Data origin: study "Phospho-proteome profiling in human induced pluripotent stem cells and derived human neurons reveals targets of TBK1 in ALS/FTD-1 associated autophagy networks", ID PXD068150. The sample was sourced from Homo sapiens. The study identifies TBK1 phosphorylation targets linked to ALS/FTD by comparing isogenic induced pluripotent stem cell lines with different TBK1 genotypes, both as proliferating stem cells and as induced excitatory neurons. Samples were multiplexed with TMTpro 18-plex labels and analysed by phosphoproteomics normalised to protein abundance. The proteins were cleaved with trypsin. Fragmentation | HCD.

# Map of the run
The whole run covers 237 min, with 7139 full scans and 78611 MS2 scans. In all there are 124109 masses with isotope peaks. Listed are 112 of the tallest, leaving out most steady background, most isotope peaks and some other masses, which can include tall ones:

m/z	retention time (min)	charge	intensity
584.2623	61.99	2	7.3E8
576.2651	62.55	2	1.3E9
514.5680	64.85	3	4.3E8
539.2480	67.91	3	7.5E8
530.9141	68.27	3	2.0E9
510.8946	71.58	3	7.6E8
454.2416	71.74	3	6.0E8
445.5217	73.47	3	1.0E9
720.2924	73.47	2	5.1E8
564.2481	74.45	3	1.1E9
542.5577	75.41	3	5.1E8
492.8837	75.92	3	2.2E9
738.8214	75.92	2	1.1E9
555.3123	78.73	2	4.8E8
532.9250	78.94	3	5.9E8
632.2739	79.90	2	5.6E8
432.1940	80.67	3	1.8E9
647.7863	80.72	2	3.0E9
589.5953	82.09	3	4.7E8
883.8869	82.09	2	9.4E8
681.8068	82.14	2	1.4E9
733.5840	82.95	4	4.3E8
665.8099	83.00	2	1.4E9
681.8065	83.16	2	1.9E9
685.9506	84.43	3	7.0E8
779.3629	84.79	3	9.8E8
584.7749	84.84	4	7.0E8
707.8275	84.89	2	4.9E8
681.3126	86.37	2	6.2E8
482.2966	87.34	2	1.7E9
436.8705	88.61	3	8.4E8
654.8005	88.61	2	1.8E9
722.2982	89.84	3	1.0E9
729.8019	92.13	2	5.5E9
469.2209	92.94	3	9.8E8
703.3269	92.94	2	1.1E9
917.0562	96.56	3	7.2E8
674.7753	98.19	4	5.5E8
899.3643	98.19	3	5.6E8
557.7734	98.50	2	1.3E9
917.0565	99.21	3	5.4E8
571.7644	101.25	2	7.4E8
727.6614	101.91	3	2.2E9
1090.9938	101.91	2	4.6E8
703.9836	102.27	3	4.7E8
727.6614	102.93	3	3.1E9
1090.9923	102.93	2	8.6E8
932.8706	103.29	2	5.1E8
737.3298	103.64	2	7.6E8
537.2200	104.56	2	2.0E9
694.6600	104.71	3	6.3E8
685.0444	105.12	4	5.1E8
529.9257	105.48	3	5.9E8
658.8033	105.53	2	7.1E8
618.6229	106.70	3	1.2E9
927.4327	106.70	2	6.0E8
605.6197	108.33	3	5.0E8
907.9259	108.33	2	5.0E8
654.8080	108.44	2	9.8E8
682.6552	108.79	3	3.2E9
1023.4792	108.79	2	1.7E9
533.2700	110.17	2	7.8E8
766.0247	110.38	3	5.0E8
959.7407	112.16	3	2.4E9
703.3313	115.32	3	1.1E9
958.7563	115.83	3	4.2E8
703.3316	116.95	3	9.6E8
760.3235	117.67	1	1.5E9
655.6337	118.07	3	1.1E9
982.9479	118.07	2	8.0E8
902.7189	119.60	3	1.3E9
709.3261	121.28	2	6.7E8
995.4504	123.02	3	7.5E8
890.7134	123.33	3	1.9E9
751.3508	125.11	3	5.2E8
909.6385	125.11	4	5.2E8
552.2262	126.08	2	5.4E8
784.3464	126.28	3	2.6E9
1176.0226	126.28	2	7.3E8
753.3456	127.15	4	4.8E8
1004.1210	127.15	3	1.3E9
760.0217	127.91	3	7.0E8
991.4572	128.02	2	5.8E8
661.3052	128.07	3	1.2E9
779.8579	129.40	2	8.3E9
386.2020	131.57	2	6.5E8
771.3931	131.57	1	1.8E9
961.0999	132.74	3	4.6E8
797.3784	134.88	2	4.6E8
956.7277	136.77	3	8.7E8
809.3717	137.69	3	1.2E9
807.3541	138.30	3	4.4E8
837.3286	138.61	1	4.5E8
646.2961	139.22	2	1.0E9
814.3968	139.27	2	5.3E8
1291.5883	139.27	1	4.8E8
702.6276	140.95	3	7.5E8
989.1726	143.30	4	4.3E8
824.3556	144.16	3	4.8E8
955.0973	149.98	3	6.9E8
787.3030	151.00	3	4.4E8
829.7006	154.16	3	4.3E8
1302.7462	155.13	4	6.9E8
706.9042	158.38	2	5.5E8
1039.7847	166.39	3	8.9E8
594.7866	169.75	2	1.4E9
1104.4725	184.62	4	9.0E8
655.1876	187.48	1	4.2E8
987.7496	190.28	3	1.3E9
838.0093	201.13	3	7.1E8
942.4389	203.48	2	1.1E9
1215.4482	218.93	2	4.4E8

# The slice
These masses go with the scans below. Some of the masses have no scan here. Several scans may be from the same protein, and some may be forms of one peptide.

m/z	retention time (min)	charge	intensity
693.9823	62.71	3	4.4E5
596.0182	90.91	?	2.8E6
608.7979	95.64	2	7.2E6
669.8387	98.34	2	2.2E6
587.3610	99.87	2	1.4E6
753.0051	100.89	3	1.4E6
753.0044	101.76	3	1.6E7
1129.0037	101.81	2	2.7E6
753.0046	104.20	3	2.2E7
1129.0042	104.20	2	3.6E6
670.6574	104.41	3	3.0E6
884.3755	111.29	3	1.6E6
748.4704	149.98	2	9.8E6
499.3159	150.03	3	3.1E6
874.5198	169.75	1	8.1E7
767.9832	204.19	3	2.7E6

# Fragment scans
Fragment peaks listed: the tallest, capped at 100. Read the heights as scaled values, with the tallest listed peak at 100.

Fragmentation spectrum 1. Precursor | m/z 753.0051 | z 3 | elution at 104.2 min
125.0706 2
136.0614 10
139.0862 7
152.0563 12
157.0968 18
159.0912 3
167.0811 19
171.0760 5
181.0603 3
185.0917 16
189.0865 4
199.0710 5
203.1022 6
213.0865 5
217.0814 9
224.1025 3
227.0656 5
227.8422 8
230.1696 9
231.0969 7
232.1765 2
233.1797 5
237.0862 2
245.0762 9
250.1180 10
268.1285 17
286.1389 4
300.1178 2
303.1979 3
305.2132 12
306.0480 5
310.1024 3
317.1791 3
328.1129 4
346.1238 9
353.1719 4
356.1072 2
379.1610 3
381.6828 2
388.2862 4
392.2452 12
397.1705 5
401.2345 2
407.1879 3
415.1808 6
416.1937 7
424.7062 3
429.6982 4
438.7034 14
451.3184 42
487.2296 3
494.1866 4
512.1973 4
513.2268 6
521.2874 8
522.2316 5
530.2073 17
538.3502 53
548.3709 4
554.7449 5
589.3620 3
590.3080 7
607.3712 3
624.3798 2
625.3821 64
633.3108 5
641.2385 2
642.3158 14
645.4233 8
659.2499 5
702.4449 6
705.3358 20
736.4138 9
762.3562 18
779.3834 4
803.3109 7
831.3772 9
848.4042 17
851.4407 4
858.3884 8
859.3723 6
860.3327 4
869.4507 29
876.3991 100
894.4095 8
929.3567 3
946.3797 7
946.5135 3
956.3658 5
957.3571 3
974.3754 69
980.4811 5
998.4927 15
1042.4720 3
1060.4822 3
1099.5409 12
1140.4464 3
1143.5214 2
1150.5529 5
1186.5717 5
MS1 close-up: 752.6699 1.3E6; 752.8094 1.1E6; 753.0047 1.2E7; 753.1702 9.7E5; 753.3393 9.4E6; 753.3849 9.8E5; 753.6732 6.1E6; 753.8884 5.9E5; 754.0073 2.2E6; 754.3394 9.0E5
Assignment: [+304.2071]-SES[+79.9663]DGNPSTEDESSK[+304.2071]
Confidence in the match: firm
From: Homeobox protein SIX4 (SIX4, Q9UIU6)
Ion assignments:
int PS-CO 157.0968
int PS-H2O 167.0811
int ST-H2O 171.0760
int PS 185.0917
int ST 189.0865
int ES-H2O 199.0710
int TE-CO 203.1022
int TE-H2O 213.0865
int ES 217.0814
int ED-H2O 227.0656
int TE 231.0969
int ED 245.0762
int PST-H2O 268.1285
int PST 286.1389
tag ion 305.2132
int TED-H2O 328.1129
int TED 346.1238
b1 392.2452
int PSTE 415.1808
y1 451.3184
b2 521.2874
int PSTED 530.2073
y2 538.3502
b3-H3PO4 590.3080
y3-H2O 607.3712
y3 625.3821
y9-H2O++ 633.3108
y9++ 642.3158
int PSTEDE 659.2499
b4-H3PO4 705.3358
y4-H2O 736.4138
b5-H3PO4 762.3562
b4 803.3109
y5-H2O 851.4407
b5 860.3327
y5 869.4507
b6-H3PO4 876.3991
a6 946.3797
b6-H2O 956.3658
b6-NH3 957.3571
b6 974.3754
y6-H2O 980.4811
y6 998.4927
b8-H3PO4 1060.4822
y7 1099.5409
b8-H2O 1140.4464
y8 1186.5717

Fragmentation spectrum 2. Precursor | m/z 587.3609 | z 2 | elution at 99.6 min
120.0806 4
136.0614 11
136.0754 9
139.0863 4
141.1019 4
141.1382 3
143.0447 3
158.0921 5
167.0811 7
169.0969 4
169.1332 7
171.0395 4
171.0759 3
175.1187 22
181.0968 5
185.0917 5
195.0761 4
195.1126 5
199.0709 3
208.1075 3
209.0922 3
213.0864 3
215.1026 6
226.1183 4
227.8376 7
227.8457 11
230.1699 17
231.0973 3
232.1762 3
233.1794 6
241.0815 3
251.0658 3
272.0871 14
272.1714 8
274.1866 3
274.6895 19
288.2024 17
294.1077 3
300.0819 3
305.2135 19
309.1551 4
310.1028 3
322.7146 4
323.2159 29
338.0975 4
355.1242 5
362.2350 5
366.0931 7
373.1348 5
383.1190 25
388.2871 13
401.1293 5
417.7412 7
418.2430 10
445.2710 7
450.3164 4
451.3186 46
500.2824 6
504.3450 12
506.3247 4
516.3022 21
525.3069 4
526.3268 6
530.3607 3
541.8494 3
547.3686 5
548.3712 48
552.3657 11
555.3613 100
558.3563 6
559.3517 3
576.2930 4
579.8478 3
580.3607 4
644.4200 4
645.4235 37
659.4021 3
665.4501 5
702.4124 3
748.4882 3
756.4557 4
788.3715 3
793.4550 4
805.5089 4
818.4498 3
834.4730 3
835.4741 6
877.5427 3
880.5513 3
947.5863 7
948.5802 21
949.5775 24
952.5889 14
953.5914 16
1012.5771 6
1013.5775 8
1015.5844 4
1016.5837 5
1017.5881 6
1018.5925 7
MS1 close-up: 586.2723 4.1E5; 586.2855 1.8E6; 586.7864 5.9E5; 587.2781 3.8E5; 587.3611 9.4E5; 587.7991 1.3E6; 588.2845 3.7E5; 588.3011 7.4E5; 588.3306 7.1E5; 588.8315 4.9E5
Assignment: unassigned

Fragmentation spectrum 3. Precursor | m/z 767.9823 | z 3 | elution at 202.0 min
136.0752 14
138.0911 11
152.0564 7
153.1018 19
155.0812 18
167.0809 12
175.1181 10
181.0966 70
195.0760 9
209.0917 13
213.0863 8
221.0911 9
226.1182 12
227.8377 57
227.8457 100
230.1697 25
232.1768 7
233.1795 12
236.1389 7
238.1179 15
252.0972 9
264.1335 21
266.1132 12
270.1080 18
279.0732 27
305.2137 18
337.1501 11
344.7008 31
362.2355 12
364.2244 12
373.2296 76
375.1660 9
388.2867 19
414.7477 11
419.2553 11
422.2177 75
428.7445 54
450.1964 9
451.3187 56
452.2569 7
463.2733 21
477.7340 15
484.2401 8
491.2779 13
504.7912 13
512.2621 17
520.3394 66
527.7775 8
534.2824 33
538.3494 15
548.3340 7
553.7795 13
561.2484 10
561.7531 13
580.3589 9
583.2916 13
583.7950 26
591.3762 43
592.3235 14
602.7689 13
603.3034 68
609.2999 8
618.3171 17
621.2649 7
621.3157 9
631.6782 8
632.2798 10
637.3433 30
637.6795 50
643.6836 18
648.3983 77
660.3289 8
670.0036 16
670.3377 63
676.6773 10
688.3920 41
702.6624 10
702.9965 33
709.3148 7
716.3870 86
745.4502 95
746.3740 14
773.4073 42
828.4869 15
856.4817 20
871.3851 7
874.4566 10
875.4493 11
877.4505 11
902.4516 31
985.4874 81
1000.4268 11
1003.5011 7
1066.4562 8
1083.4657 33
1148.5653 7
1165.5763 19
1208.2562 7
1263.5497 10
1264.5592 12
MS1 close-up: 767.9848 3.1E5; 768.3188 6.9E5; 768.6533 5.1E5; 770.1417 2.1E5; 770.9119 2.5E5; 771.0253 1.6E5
Assignment: [+304.2071]-GGDS[+79.9663]IGET[+79.9663]PT[+79.9663]PGAS[+79.9663]K[+304.2071]
Confidence in the match: good
From: Splicing factor 3B subunit 1 (SF3B1, O75533)
Ion assignments:
int PGA 226.1182
tag ion 305.2137
b1 362.2355
y5-H3PO4++ 373.2296
b2 419.2553
y5++ 422.2177
y1 451.3187
y7-H3PO4++ 512.2621
y2-H3PO4 520.3394
b3 534.2824
y7++ 561.2484
y7++ 13C 561.7531
y3-H3PO4 591.3762
y8-H3PO4++ 602.7689
b4-H3PO4 603.3034
y2 618.3171
y4-H3PO4 648.3983
b5-H3PO4 716.3870
y5-H3PO4 745.4502
y4 746.3740
b6-H3PO4 773.4073
b6 871.3851
b7-H3PO4 902.4516
b7 1000.4268
b8-H3PO4 1083.4657

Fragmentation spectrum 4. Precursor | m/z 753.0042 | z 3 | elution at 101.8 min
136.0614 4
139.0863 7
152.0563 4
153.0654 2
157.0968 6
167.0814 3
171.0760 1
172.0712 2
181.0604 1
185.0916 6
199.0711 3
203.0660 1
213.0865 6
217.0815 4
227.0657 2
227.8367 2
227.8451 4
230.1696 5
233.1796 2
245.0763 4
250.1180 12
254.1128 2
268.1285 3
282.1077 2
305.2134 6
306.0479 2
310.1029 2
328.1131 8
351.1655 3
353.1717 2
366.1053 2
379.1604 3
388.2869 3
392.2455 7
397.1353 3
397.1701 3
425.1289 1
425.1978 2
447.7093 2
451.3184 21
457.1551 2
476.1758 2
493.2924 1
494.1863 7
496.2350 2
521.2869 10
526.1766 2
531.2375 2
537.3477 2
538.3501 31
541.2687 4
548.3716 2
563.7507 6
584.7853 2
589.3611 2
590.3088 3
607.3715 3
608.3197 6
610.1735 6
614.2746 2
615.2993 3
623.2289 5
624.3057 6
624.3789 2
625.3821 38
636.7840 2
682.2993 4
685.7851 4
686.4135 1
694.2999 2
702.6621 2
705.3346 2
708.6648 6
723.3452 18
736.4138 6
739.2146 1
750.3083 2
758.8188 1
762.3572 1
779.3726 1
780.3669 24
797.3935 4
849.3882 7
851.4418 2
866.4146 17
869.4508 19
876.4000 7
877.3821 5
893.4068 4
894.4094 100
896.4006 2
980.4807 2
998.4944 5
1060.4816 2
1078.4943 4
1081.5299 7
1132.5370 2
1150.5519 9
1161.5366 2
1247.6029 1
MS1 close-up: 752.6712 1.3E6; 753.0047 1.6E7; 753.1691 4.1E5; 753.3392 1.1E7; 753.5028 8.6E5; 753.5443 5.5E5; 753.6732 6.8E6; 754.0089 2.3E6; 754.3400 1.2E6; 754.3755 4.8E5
The same precursor as scan 1, but 2 min earlier. A modification may sit on another residue here, which would move the fragments between the two sites. Recurring here: scan 1's b1, b2, y1, y2, y3, y5 and y6.
Assignment: [+304.2071]-SESDGNPST[+79.9663]EDESSK[+304.2071]
Confidence in the match: good
From: Homeobox protein SIX4 (SIX4, Q9UIU6)
Ion assignments:
int PS-CO 157.0968
int PS-H2O 167.0814
int GN 172.0712
int PS 185.0916
int ES-H2O 199.0711
int SD 203.0660
int ES 217.0815
int ED-H2O 227.0657
int ED 245.0763
tag ion 305.2134
int PST[+79.9663] 366.1053
b1 392.2455
y1 451.3184
a2 493.2924
b2 521.2869
y2 538.3501
y7-H3PO4++ 541.2687
y8-H3PO4++ 584.7853
b3-H2O 590.3088
y3-H2O 607.3715
b3 608.3197
int PST[+79.9663]ED 610.1735
y3 625.3821
y9++ 682.2993
b4-H2O 705.3346
b4 723.3452
y4-H2O 736.4138
int PST[+79.9663]EDE 739.2146
y11-H2O++ 758.8188
b5-H2O 762.3572
b5 780.3669
y5-H2O 851.4418
a6 866.4146
y5 869.4508
b6-H2O 876.4000
b6-NH3 877.3821
b6 894.4094
y6-H2O 980.4807
y6 998.4944
b8-H2O 1060.4816
b8 1078.4943
y7-H3PO4 1081.5299
b9-H3PO4 1161.5366

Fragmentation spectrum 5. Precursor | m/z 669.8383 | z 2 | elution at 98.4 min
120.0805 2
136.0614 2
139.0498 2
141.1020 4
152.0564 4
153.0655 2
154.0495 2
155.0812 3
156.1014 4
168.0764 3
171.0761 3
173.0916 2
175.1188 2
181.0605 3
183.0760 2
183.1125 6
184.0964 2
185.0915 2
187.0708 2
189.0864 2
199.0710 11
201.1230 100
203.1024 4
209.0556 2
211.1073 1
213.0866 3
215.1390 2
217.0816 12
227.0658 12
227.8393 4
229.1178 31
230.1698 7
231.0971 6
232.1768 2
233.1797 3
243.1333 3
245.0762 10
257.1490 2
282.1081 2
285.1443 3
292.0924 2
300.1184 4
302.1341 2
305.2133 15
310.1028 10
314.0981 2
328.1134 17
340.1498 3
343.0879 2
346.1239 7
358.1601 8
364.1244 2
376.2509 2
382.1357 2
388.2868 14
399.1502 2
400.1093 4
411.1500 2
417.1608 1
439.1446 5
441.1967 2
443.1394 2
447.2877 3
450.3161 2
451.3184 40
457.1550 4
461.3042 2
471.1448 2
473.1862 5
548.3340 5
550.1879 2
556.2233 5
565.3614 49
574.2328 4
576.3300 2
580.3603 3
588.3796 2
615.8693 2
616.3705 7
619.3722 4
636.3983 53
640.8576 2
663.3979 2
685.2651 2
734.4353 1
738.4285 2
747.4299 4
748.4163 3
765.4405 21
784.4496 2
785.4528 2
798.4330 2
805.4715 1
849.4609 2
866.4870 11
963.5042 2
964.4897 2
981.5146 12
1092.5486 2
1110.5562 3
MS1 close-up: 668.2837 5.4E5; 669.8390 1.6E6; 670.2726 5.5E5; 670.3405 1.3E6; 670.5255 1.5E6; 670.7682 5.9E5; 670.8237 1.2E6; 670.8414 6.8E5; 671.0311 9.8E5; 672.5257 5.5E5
Assignment: DLEDTEANK[+304.2071]
Confidence in the match: firm
From: Structural maintenance of chromosomes protein 3 (SMC3, Q9UQE7)
Ion assignments:
int DT-CO 189.0864
int DT-H2O 199.0710
a2 201.1230
int TE-CO 203.1024
b2-H2O 211.1073
int TE-H2O 213.0866
int LE-CO 215.1390
int DT 217.0816
int ED-H2O 227.0658
b2 229.1178
int TE 231.0971
int LE 243.1333
int ED 245.0762
int TEA 302.1341
tag ion 305.2133
int EDT-H2O 328.1134
b3-H2O 340.1498
int EDT 346.1239
b3 358.1601
int DTEA 417.1608
y1 451.3184
b4 473.1862
y2-NH3 548.3340
b5-H2O 556.2233
y2 565.3614
b5 574.2328
y3-NH3 619.3722
y3 636.3983
b6-H2O 685.2651
y4-H2O 747.4299
y4-NH3 748.4163
y4 765.4405
y5-NH3 849.4609
y5 866.4870
y6-H2O 963.5042
y6-NH3 964.4897
y6 981.5146
y7-H2O 1092.5486
y7 1110.5562

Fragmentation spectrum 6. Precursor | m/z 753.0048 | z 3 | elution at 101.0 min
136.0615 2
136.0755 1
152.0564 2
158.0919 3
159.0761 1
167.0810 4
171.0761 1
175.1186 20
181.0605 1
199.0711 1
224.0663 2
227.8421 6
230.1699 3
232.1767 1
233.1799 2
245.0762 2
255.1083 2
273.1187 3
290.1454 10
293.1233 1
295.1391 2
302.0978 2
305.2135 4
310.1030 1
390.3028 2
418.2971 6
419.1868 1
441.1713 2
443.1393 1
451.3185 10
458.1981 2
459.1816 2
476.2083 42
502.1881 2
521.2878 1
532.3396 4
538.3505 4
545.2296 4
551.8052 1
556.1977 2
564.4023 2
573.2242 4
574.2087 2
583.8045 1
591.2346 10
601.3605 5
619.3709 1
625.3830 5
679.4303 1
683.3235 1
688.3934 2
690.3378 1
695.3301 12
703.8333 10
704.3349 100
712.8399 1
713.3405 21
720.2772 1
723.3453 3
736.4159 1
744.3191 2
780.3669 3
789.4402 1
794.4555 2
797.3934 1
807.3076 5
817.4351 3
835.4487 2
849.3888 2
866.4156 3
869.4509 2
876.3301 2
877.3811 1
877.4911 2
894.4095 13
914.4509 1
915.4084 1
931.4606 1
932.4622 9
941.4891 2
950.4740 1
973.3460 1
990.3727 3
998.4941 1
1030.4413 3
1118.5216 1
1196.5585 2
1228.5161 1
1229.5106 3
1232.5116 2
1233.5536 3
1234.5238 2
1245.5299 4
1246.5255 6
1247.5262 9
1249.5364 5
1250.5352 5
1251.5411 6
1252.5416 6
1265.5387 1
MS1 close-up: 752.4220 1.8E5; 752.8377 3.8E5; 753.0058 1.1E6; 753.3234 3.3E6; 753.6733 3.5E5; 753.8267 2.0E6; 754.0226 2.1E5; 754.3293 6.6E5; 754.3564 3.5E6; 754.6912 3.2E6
The same precursor as scan 1, but 3 min earlier. A modification may sit on another residue here, which would move the fragments between the two sites. Recurring here: that scan's b2, y1, y2, y3, y5 and y6.
Assignment: [+304.2071]-SESDGNPS[+79.9663]TEDESSK[+304.2071]
Confidence in the match: tentative
Other contenders: [+304.2071]-SESDGNPST[+79.9663]EDESSK[+304.2071] [speculative]
From: Homeobox protein SIX4 (SIX4, Q9UIU6)
Ion assignments for the first candidate:
tag ion 305.2135
y1 451.3185
b2 521.2878
y2 538.3505
y3 625.3830
y10-H3PO4++ 690.3378
b4 723.3453
y4-H2O 736.4159
b5 780.3669
a6 866.4156
y5 869.4509
b6-NH3 877.3811
b6 894.4095
y6 998.4941

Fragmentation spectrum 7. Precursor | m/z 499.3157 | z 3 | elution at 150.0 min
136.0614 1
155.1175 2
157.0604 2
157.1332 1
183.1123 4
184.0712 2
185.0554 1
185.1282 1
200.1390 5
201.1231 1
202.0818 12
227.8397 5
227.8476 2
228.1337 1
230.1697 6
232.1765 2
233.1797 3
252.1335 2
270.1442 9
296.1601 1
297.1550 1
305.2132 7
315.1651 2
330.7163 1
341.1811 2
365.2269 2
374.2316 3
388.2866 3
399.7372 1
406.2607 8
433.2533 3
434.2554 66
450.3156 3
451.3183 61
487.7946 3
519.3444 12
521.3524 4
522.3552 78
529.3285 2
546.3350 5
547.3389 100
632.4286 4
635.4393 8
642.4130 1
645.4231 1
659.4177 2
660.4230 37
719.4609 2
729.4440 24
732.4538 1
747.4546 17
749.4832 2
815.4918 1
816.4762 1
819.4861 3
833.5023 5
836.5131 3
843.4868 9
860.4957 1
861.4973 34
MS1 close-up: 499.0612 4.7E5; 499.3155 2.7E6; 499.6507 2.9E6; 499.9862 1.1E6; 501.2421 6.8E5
Assignment: [+304.2071]-EIISNLAK[+304.2071]
Confidence in the match: firm
From: Splicing factor 3B subunit 1 (SF3B1, O75533)
Ion assignments:
int LA-CO 157.1332
int IS-H2O 183.1123
int SN-H2O 184.0712
int LA 185.1282
int NL-CO 200.1390
int IS 201.1231
int SN 202.0818
int NL 228.1337
int ISN-H2O 297.1550
tag ion 305.2132
int ISN 315.1651
a1 406.2607
b1 434.2554
y1 451.3183
a2 519.3444
y2 522.3552
b2-H2O 529.3285
b2 547.3389
a3 632.4286
y3 635.4393
b3-H2O 642.4130
b3 660.4230
a4 719.4609
b4-H2O 729.4440
y4-NH3 732.4538
b4 747.4546
y4 749.4832
y5-NH3 819.4861
a5 833.5023
y5 836.5131
b5-H2O 843.4868
b5 861.4973

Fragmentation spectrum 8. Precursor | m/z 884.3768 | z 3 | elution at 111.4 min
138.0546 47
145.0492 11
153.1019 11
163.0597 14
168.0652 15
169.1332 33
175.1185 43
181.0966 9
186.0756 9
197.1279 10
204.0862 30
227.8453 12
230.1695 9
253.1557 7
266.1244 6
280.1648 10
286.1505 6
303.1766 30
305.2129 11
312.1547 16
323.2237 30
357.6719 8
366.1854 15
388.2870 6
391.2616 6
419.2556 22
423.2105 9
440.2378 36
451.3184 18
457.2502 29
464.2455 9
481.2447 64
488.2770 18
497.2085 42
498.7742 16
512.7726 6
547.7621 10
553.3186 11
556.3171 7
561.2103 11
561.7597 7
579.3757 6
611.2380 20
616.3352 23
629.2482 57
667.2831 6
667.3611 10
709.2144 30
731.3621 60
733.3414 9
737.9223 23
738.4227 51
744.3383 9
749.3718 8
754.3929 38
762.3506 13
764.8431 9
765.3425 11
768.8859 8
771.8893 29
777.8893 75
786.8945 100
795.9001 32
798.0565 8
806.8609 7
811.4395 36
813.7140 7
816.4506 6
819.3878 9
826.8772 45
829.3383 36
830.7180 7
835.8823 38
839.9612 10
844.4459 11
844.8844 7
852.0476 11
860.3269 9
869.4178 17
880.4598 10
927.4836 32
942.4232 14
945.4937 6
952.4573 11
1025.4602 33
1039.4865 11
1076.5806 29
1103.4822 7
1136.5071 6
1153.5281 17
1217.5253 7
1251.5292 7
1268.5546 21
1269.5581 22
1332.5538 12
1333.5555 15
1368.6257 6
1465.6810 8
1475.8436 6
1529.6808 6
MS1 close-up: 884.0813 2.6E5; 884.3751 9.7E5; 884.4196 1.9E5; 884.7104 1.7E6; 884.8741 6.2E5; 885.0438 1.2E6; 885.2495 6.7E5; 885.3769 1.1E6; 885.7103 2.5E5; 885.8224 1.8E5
Assignment: [+304.2071]-NS[+79.9663]QDIT[+79.9663]PVDNSM[+15.9949]DSNIHQR
Confidence in the match: firm
From: Neogenin (NEO1, Q92859)
Ion assignments:
y1 175.1185
y2-NH3 286.1505
y2 303.1766
tag ion 305.2129
int PVD 312.1547
a1 391.2616
b1 419.2556
y3-NH3 423.2105
y3 440.2378
b2-H3PO4 488.2770
y4 553.3186
b3-H3PO4 616.3352
y5 667.3611
b4-H3PO4 731.3621
y6 754.3929
y13++ 764.8431
y13++ 13C 765.3425
b4 829.3383
b5-H3PO4 844.4459
y7 869.4178
b5 942.4232
y8-CH4SO 952.4573
b6-H3PO4 1025.4602
y9-CH4SO 1039.4865
y9 1103.4822
y10-CH4SO 1153.5281
y10 1217.5253
y11-CH4SO 1268.5546
y11-CH4SO 13C 1269.5581
y11 1332.5538
y11 13C 1333.5555

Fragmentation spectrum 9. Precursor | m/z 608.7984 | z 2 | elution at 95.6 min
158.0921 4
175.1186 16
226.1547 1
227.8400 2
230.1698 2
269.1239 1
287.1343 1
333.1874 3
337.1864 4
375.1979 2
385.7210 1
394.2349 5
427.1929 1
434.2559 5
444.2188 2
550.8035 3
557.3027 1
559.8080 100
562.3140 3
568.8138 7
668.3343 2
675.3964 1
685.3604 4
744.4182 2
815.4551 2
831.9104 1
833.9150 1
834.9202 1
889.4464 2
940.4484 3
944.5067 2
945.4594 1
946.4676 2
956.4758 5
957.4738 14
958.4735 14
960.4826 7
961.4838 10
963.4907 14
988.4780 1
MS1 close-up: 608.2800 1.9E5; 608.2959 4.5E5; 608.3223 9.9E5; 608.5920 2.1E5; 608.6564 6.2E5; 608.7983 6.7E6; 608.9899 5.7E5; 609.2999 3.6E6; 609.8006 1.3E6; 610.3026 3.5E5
Assignment: [+304.2071]-EQLS[+79.9663]AER
Confidence in the match: good
From: Structural maintenance of chromosomes protein 3 (SMC3, Q9UQE7) (or a close relative)
Ion assignments:
y1-NH3 158.0921
y1 175.1186
y2-NH3 287.1343
y3 375.1979
b1 434.2559
y4-H3PO4 444.2188
y5-H3PO4 557.3027
precursor-H3PO4++ 559.8080
b2 562.3140
b3 675.3964
y6-H3PO4 685.3604
b4-H3PO4 744.4182
b5-H3PO4 815.4551
b6-H3PO4 944.5067

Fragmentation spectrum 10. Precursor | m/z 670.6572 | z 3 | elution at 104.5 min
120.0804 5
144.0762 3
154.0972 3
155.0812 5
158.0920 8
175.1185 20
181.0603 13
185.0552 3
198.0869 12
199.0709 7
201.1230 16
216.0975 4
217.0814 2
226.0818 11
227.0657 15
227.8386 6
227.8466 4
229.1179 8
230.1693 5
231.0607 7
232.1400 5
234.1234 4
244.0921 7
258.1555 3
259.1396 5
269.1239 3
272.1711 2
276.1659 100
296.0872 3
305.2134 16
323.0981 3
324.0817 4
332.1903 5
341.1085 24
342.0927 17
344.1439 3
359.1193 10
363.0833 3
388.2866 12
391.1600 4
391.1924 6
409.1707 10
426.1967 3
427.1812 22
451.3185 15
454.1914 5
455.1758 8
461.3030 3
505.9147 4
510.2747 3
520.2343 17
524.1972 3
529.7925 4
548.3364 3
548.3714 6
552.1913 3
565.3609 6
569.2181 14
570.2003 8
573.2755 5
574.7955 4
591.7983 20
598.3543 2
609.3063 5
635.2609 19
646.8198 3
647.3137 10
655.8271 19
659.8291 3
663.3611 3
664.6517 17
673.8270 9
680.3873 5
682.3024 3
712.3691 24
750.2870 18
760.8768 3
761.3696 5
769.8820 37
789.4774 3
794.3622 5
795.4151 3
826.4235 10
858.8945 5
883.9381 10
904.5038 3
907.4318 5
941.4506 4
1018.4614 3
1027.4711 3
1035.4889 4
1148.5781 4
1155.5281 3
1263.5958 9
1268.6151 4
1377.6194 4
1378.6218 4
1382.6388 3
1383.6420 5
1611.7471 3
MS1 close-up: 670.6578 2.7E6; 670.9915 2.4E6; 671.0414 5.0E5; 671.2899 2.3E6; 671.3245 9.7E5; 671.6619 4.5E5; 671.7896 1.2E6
Assignment: QDDIDLQK[+304.2071]DDEDTR
Confidence in the match: firm
From: Telomeric repeat-binding factor 2-interacting protein 1 (TERF2IP, Q9NYB0)
Ion assignments:
y1-NH3 158.0920
y1 175.1185
int DT-H2O 199.0709
int DI-CO 201.1230
a2 216.0975
int DT 217.0814
b2-H2O 226.0818
b2-NH3 227.0657
int DI 229.1179
int DD 231.0607
b2 244.0921
y2-H2O 258.1555
y2-NH3 259.1396
y2 276.1659
tag ion 305.2134
b3-H2O 341.1085
b3-NH3 342.0927
int DDI 344.1439
b3 359.1193
y3 391.1924
b4-H2O 454.1914
b4-NH3 455.1758
y4 520.2343
int K[+304.2071]D 548.3364
b5-H2O 569.2181
b5-NH3 570.2003
y7++ 591.7983
y5 635.2609
y8-H2O++ 646.8198
y8-NH3++ 647.3137
y8++ 655.8271
int K[+304.2071]DD 663.3611
precursor-H2O+++ 664.6517
b6-H2O 682.3024
y9++ 712.3691
y6 750.2870
y10-H2O++ 760.8768
y10-NH3++ 761.3696
y10++ 769.8820
int DLQK[+304.2071] 789.4774
y11++ 826.4235
b12-H2O++ 858.8945
y12++ 883.9381
y13++ 941.4506

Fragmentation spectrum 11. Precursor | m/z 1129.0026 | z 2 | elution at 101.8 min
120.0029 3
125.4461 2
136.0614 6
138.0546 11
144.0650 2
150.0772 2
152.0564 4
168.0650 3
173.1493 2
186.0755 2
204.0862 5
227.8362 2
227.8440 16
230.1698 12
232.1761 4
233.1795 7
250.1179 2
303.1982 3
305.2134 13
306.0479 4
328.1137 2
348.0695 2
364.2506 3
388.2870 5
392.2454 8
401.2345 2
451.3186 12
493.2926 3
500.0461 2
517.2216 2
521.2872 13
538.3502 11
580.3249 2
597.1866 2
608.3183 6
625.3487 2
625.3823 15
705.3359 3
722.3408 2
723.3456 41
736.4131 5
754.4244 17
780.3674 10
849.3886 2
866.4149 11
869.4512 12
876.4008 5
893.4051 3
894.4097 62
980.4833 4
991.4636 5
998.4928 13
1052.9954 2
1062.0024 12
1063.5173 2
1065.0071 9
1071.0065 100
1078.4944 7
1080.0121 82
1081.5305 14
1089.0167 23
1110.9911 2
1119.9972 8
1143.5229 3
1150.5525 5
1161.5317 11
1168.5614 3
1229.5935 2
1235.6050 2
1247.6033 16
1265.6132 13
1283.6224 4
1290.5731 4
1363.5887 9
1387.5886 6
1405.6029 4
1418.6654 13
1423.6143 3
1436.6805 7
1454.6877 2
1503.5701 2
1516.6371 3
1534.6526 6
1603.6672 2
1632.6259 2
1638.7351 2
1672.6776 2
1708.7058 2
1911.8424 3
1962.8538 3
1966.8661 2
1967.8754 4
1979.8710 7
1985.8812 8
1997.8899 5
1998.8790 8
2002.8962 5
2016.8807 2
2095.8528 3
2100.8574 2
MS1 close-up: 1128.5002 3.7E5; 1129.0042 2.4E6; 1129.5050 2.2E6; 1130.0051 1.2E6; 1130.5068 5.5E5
Same neutral mass as scan 4, at another charge and at about the same time. Shared peaks include that scan's b5, b6, b8, y1, y2, y3, y5 and y6.
Assignment: [+304.2071]-SESDGNPST[+79.9663]EDESSK[+304.2071]
Confidence in the match: firm
From: Homeobox protein SIX4 (SIX4, Q9UIU6)
Ion assignments:
tag ion 305.2134
a1 364.2506
b1 392.2454
y1 451.3186
a2 493.2926
b2 521.2872
y2 538.3502
a3 580.3249
b3 608.3183
y3 625.3823
b4-H2O 705.3359
b4 723.3456
y4-H2O 736.4131
y4 754.4244
b5 780.3674
a6 866.4149
y5 869.4512
b6-H2O 876.4008
b6 894.4097
y6-H2O 980.4833
b7 991.4636
y6 998.4928
b8 1078.4944
precursor-H3PO4++ 1080.0121
y7-H3PO4 1081.5305
precursor-H2O++ 1119.9972
b9-H3PO4 1161.5317
y8-H3PO4 1168.5614
y9-H3PO4 1265.6132
b10-H3PO4 1290.5731
y9 1363.5887
b11-H3PO4 1405.6029
y11-H3PO4 1436.6805
b11 1503.5701
y11-H2O 1516.6371
y11 1534.6526
b12 1632.6259
y13-H3PO4 1638.7351
b14-H3PO4 1708.7058

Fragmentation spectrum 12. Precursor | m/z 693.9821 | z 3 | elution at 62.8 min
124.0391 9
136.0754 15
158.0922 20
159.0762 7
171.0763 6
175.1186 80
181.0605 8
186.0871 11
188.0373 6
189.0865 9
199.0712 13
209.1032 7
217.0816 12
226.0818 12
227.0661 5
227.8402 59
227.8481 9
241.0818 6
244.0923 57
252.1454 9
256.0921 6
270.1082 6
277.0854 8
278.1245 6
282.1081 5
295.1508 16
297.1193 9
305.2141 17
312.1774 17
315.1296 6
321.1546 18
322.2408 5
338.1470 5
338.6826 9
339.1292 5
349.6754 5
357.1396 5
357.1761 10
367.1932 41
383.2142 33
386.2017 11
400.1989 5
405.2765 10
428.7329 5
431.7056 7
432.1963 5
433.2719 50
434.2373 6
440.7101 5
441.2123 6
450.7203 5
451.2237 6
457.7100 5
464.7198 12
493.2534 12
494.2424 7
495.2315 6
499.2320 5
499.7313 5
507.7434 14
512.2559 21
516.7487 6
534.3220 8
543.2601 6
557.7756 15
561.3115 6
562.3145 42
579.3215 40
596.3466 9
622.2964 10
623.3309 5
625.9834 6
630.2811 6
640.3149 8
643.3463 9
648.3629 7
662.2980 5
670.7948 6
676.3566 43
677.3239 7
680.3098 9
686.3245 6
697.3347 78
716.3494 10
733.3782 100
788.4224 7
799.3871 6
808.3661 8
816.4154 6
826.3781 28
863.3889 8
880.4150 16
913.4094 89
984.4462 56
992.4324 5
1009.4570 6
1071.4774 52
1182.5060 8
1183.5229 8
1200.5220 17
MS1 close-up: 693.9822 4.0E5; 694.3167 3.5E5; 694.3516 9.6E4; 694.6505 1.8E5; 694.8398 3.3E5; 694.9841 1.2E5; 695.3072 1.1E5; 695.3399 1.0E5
Assignment: [+304.2071]-QENGM[+15.9949]ESASEGQEAHR
Confidence in the match: firm
From: Homeobox protein SIX4 (SIX4, Q9UIU6)
Ion assignments:
y1-NH3 158.0922
int SA 159.0762
y1 175.1186
int GQ 186.0871
int ES-CO 189.0865
int ES-H2O 199.0712
int AH 209.1032
int ES 217.0816
int EN-H2O 226.0818
int EN 244.0923
int M[+15.9949]E 277.0854
y2-NH3 295.1508
int EGQ-H2O 297.1193
tag ion 305.2141
y2 312.1774
int EGQ 315.1296
int EAH 338.1470
y3 383.2142
a1 405.2765
b1 433.2719
y4-H2O 494.2424
y4-NH3 495.2315
y4 512.2559
a2 534.3220
b2 562.3145
y5 640.3149
a3 648.3629
b3 676.3566
y6-NH3 680.3098
y6 697.3347
b4-NH3 716.3494
b4 733.3782
y7-H2O 808.3661
b5-CH4SO 816.4154
y7 826.3781
b5-NH3 863.3889
b5 880.4150
y8 913.4094
y9 984.4462
b6-NH3 992.4324
b6 1009.4570
y10 1071.4774
y11-H2O 1182.5060
y11 1200.5220

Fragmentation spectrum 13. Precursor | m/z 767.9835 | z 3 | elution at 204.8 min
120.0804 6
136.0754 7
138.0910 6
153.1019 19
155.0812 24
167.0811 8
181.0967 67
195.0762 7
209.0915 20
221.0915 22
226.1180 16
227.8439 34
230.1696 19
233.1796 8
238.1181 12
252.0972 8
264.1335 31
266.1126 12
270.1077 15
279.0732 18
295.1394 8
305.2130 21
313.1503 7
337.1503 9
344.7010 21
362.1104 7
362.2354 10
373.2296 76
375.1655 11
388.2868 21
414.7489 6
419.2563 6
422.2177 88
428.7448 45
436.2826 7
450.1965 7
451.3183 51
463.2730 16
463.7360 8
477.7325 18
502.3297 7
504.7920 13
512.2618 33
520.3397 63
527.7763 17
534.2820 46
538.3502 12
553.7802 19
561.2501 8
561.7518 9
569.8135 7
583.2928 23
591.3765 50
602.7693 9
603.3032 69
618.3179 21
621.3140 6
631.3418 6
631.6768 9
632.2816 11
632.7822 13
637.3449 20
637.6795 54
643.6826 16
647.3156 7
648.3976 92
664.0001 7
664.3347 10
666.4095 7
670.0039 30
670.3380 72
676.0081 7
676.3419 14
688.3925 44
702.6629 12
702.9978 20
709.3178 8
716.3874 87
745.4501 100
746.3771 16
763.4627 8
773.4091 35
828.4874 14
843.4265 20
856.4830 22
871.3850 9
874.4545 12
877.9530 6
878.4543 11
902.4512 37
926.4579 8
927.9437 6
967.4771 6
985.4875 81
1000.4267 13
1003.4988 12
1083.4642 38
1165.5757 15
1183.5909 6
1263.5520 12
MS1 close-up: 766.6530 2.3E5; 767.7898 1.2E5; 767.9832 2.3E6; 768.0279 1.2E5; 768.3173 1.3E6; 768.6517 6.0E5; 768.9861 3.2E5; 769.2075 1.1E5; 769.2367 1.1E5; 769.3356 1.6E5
The same precursor as scan 3, but 3 min later. The peaks in common include that scan's b3, b6, b7, y1, y2, y4, y5++ and y7++.
Assignment: [+304.2071]-GGDS[+79.9663]IGET[+79.9663]PT[+79.9663]PGAS[+79.9663]K[+304.2071]
Confidence in the match: good
From: Splicing factor 3B subunit 1 (SF3B1, O75533)
Ion assignments:
int PG 155.0812
int PGA 226.1180
int T[+79.9663]P 279.0732
tag ion 305.2130
b1 362.2354
y5-H3PO4++ 373.2296
b2 419.2563
y5++ 422.2177
y1 451.3183
y6-H3PO4++ 463.7360
y7-H3PO4++ 512.2618
y2-H3PO4 520.3397
b3 534.2820
y7++ 561.2501
y7++ 13C 561.7518
y3-H3PO4 591.3765
y8-H3PO4++ 602.7693
b4-H3PO4 603.3032
y2 618.3179
y4-H3PO4 648.3976
b5-H3PO4 716.3874
y5-H3PO4 745.4501
y4 746.3771
b6-H3PO4 773.4091
y5 843.4265
b6 871.3850
b7-H3PO4 902.4512
y6-H3PO4 926.4579
b7 1000.4267
b8-H3PO4 1083.4642

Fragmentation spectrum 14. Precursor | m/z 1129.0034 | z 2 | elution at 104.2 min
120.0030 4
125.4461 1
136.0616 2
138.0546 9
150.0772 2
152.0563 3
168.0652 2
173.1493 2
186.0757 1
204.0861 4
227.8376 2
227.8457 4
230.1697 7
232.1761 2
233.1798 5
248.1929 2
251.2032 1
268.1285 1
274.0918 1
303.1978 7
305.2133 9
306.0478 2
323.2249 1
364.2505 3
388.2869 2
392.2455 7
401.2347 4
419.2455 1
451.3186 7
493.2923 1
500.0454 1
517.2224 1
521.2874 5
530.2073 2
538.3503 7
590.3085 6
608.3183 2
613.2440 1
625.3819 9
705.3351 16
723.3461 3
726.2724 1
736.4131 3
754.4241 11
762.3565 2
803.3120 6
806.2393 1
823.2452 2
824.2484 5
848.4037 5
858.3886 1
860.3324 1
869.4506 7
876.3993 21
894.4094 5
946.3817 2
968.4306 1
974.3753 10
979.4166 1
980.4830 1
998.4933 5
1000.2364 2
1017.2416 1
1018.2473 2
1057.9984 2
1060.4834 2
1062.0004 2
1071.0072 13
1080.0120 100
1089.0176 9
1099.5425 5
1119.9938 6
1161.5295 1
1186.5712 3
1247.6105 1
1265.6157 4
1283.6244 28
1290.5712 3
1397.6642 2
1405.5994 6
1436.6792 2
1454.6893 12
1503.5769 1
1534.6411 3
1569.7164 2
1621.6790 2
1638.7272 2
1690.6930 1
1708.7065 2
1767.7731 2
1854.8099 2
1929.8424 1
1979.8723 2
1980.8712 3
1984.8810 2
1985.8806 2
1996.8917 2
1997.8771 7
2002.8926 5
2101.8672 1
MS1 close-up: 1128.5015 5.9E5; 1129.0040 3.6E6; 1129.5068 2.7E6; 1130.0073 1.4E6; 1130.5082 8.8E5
The same neutral mass as scan 1, in a different charge state and at about the same time. Shared peaks include that scan's b6, y1, y2, y3, y5, y6, y7 and y8.
Assignment: [+304.2071]-SES[+79.9663]DGNPSTEDESSK[+304.2071]
Confidence in the match: firm
From: Homeobox protein SIX4 (SIX4, Q9UIU6)
Ion assignments:
tag ion 305.2133
a1 364.2505
b1 392.2455
y1 451.3186
a2 493.2923
b2 521.2874
int PSTED 530.2073
y2 538.3503
b3-H3PO4 590.3085
y3 625.3819
b4-H3PO4 705.3351
y4-H2O 736.4131
y4 754.4241
b5-H3PO4 762.3565
b4 803.3120
b5 860.3324
y5 869.4506
b6-H3PO4 876.3993
a6 946.3817
b6 974.3753
y6-H2O 980.4830
y6 998.4933
b8-H3PO4 1060.4834
precursor-H3PO4++ 1080.0120
y7 1099.5425
precursor-H2O++ 1119.9938
b9-H3PO4 1161.5295
y8 1186.5712
y9-H2O 1265.6157
y9 1283.6244
b10-H3PO4 1290.5712
y10 1397.6642
b11-H3PO4 1405.5994
y11-H2O 1436.6792
y11 1454.6893
b11 1503.5769
b12-H3PO4 1534.6411
y12 1569.7164
b13-H3PO4 1621.6790
y13-H3PO4 1638.7272
b14-H3PO4 1708.7065
y14-H3PO4 1767.7731

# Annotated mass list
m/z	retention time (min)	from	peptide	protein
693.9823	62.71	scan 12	[+304.2071]-QENGM[+15.9949]ESASEGQEAHR	SIX4
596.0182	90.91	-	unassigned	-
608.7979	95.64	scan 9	[+304.2071]-EQLS[+79.9663]AER	SMC3 (or a close relative)
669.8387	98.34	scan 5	DLEDTEANK[+304.2071]	SMC3
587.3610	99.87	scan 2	unassigned	-
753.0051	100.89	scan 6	[+304.2071]-SESDGNPS[+79.9663]TEDESSK[+304.2071] (site uncertain)	SIX4
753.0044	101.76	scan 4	[+304.2071]-SESDGNPST[+79.9663]EDESSK[+304.2071]	SIX4
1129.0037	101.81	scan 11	[+304.2071]-SESDGNPST[+79.9663]EDESSK[+304.2071]	SIX4
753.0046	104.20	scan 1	[+304.2071]-SES[+79.9663]DGNPSTEDESSK[+304.2071]	SIX4
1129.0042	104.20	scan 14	[+304.2071]-SES[+79.9663]DGNPSTEDESSK[+304.2071]	SIX4
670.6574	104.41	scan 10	QDDIDLQK[+304.2071]DDEDTR	TERF2IP
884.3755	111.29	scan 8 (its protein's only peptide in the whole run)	[+304.2071]-NS[+79.9663]QDIT[+79.9663]PVDNSM[+15.9949]DSNIHQR	NEO1 (rests on one peptide)
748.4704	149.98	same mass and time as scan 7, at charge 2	[+304.2071]-EIISNLAK[+304.2071]	SF3B1
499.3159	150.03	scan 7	[+304.2071]-EIISNLAK[+304.2071]	SF3B1
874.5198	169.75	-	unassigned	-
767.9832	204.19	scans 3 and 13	[+304.2071]-GGDS[+79.9663]IGET[+79.9663]PT[+79.9663]PGAS[+79.9663]K[+304.2071]	SF3B1

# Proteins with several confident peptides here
- Scans 1, 4, 6, 11, 12 and 14: 2 peptides of Homeobox protein SIX4 (SIX4, Q9UIU6). These scans cover residues 18-33 and 288-302 of its 781 residues.
- Scans 3, 7 and 13: 2 peptides of Splicing factor 3B subunit 1 (SF3B1, O75533). These scans cover residues 319-333 and 595-602 of its 1304 residues.
- Scans 5 and 9: 2 peptides of Structural maintenance of chromosomes protein 3 (SMC3, Q9UQE7). These scans cover residues 289-295 and 419-427 of its 1217 residues. 1 of the peptides could also come from a close relative.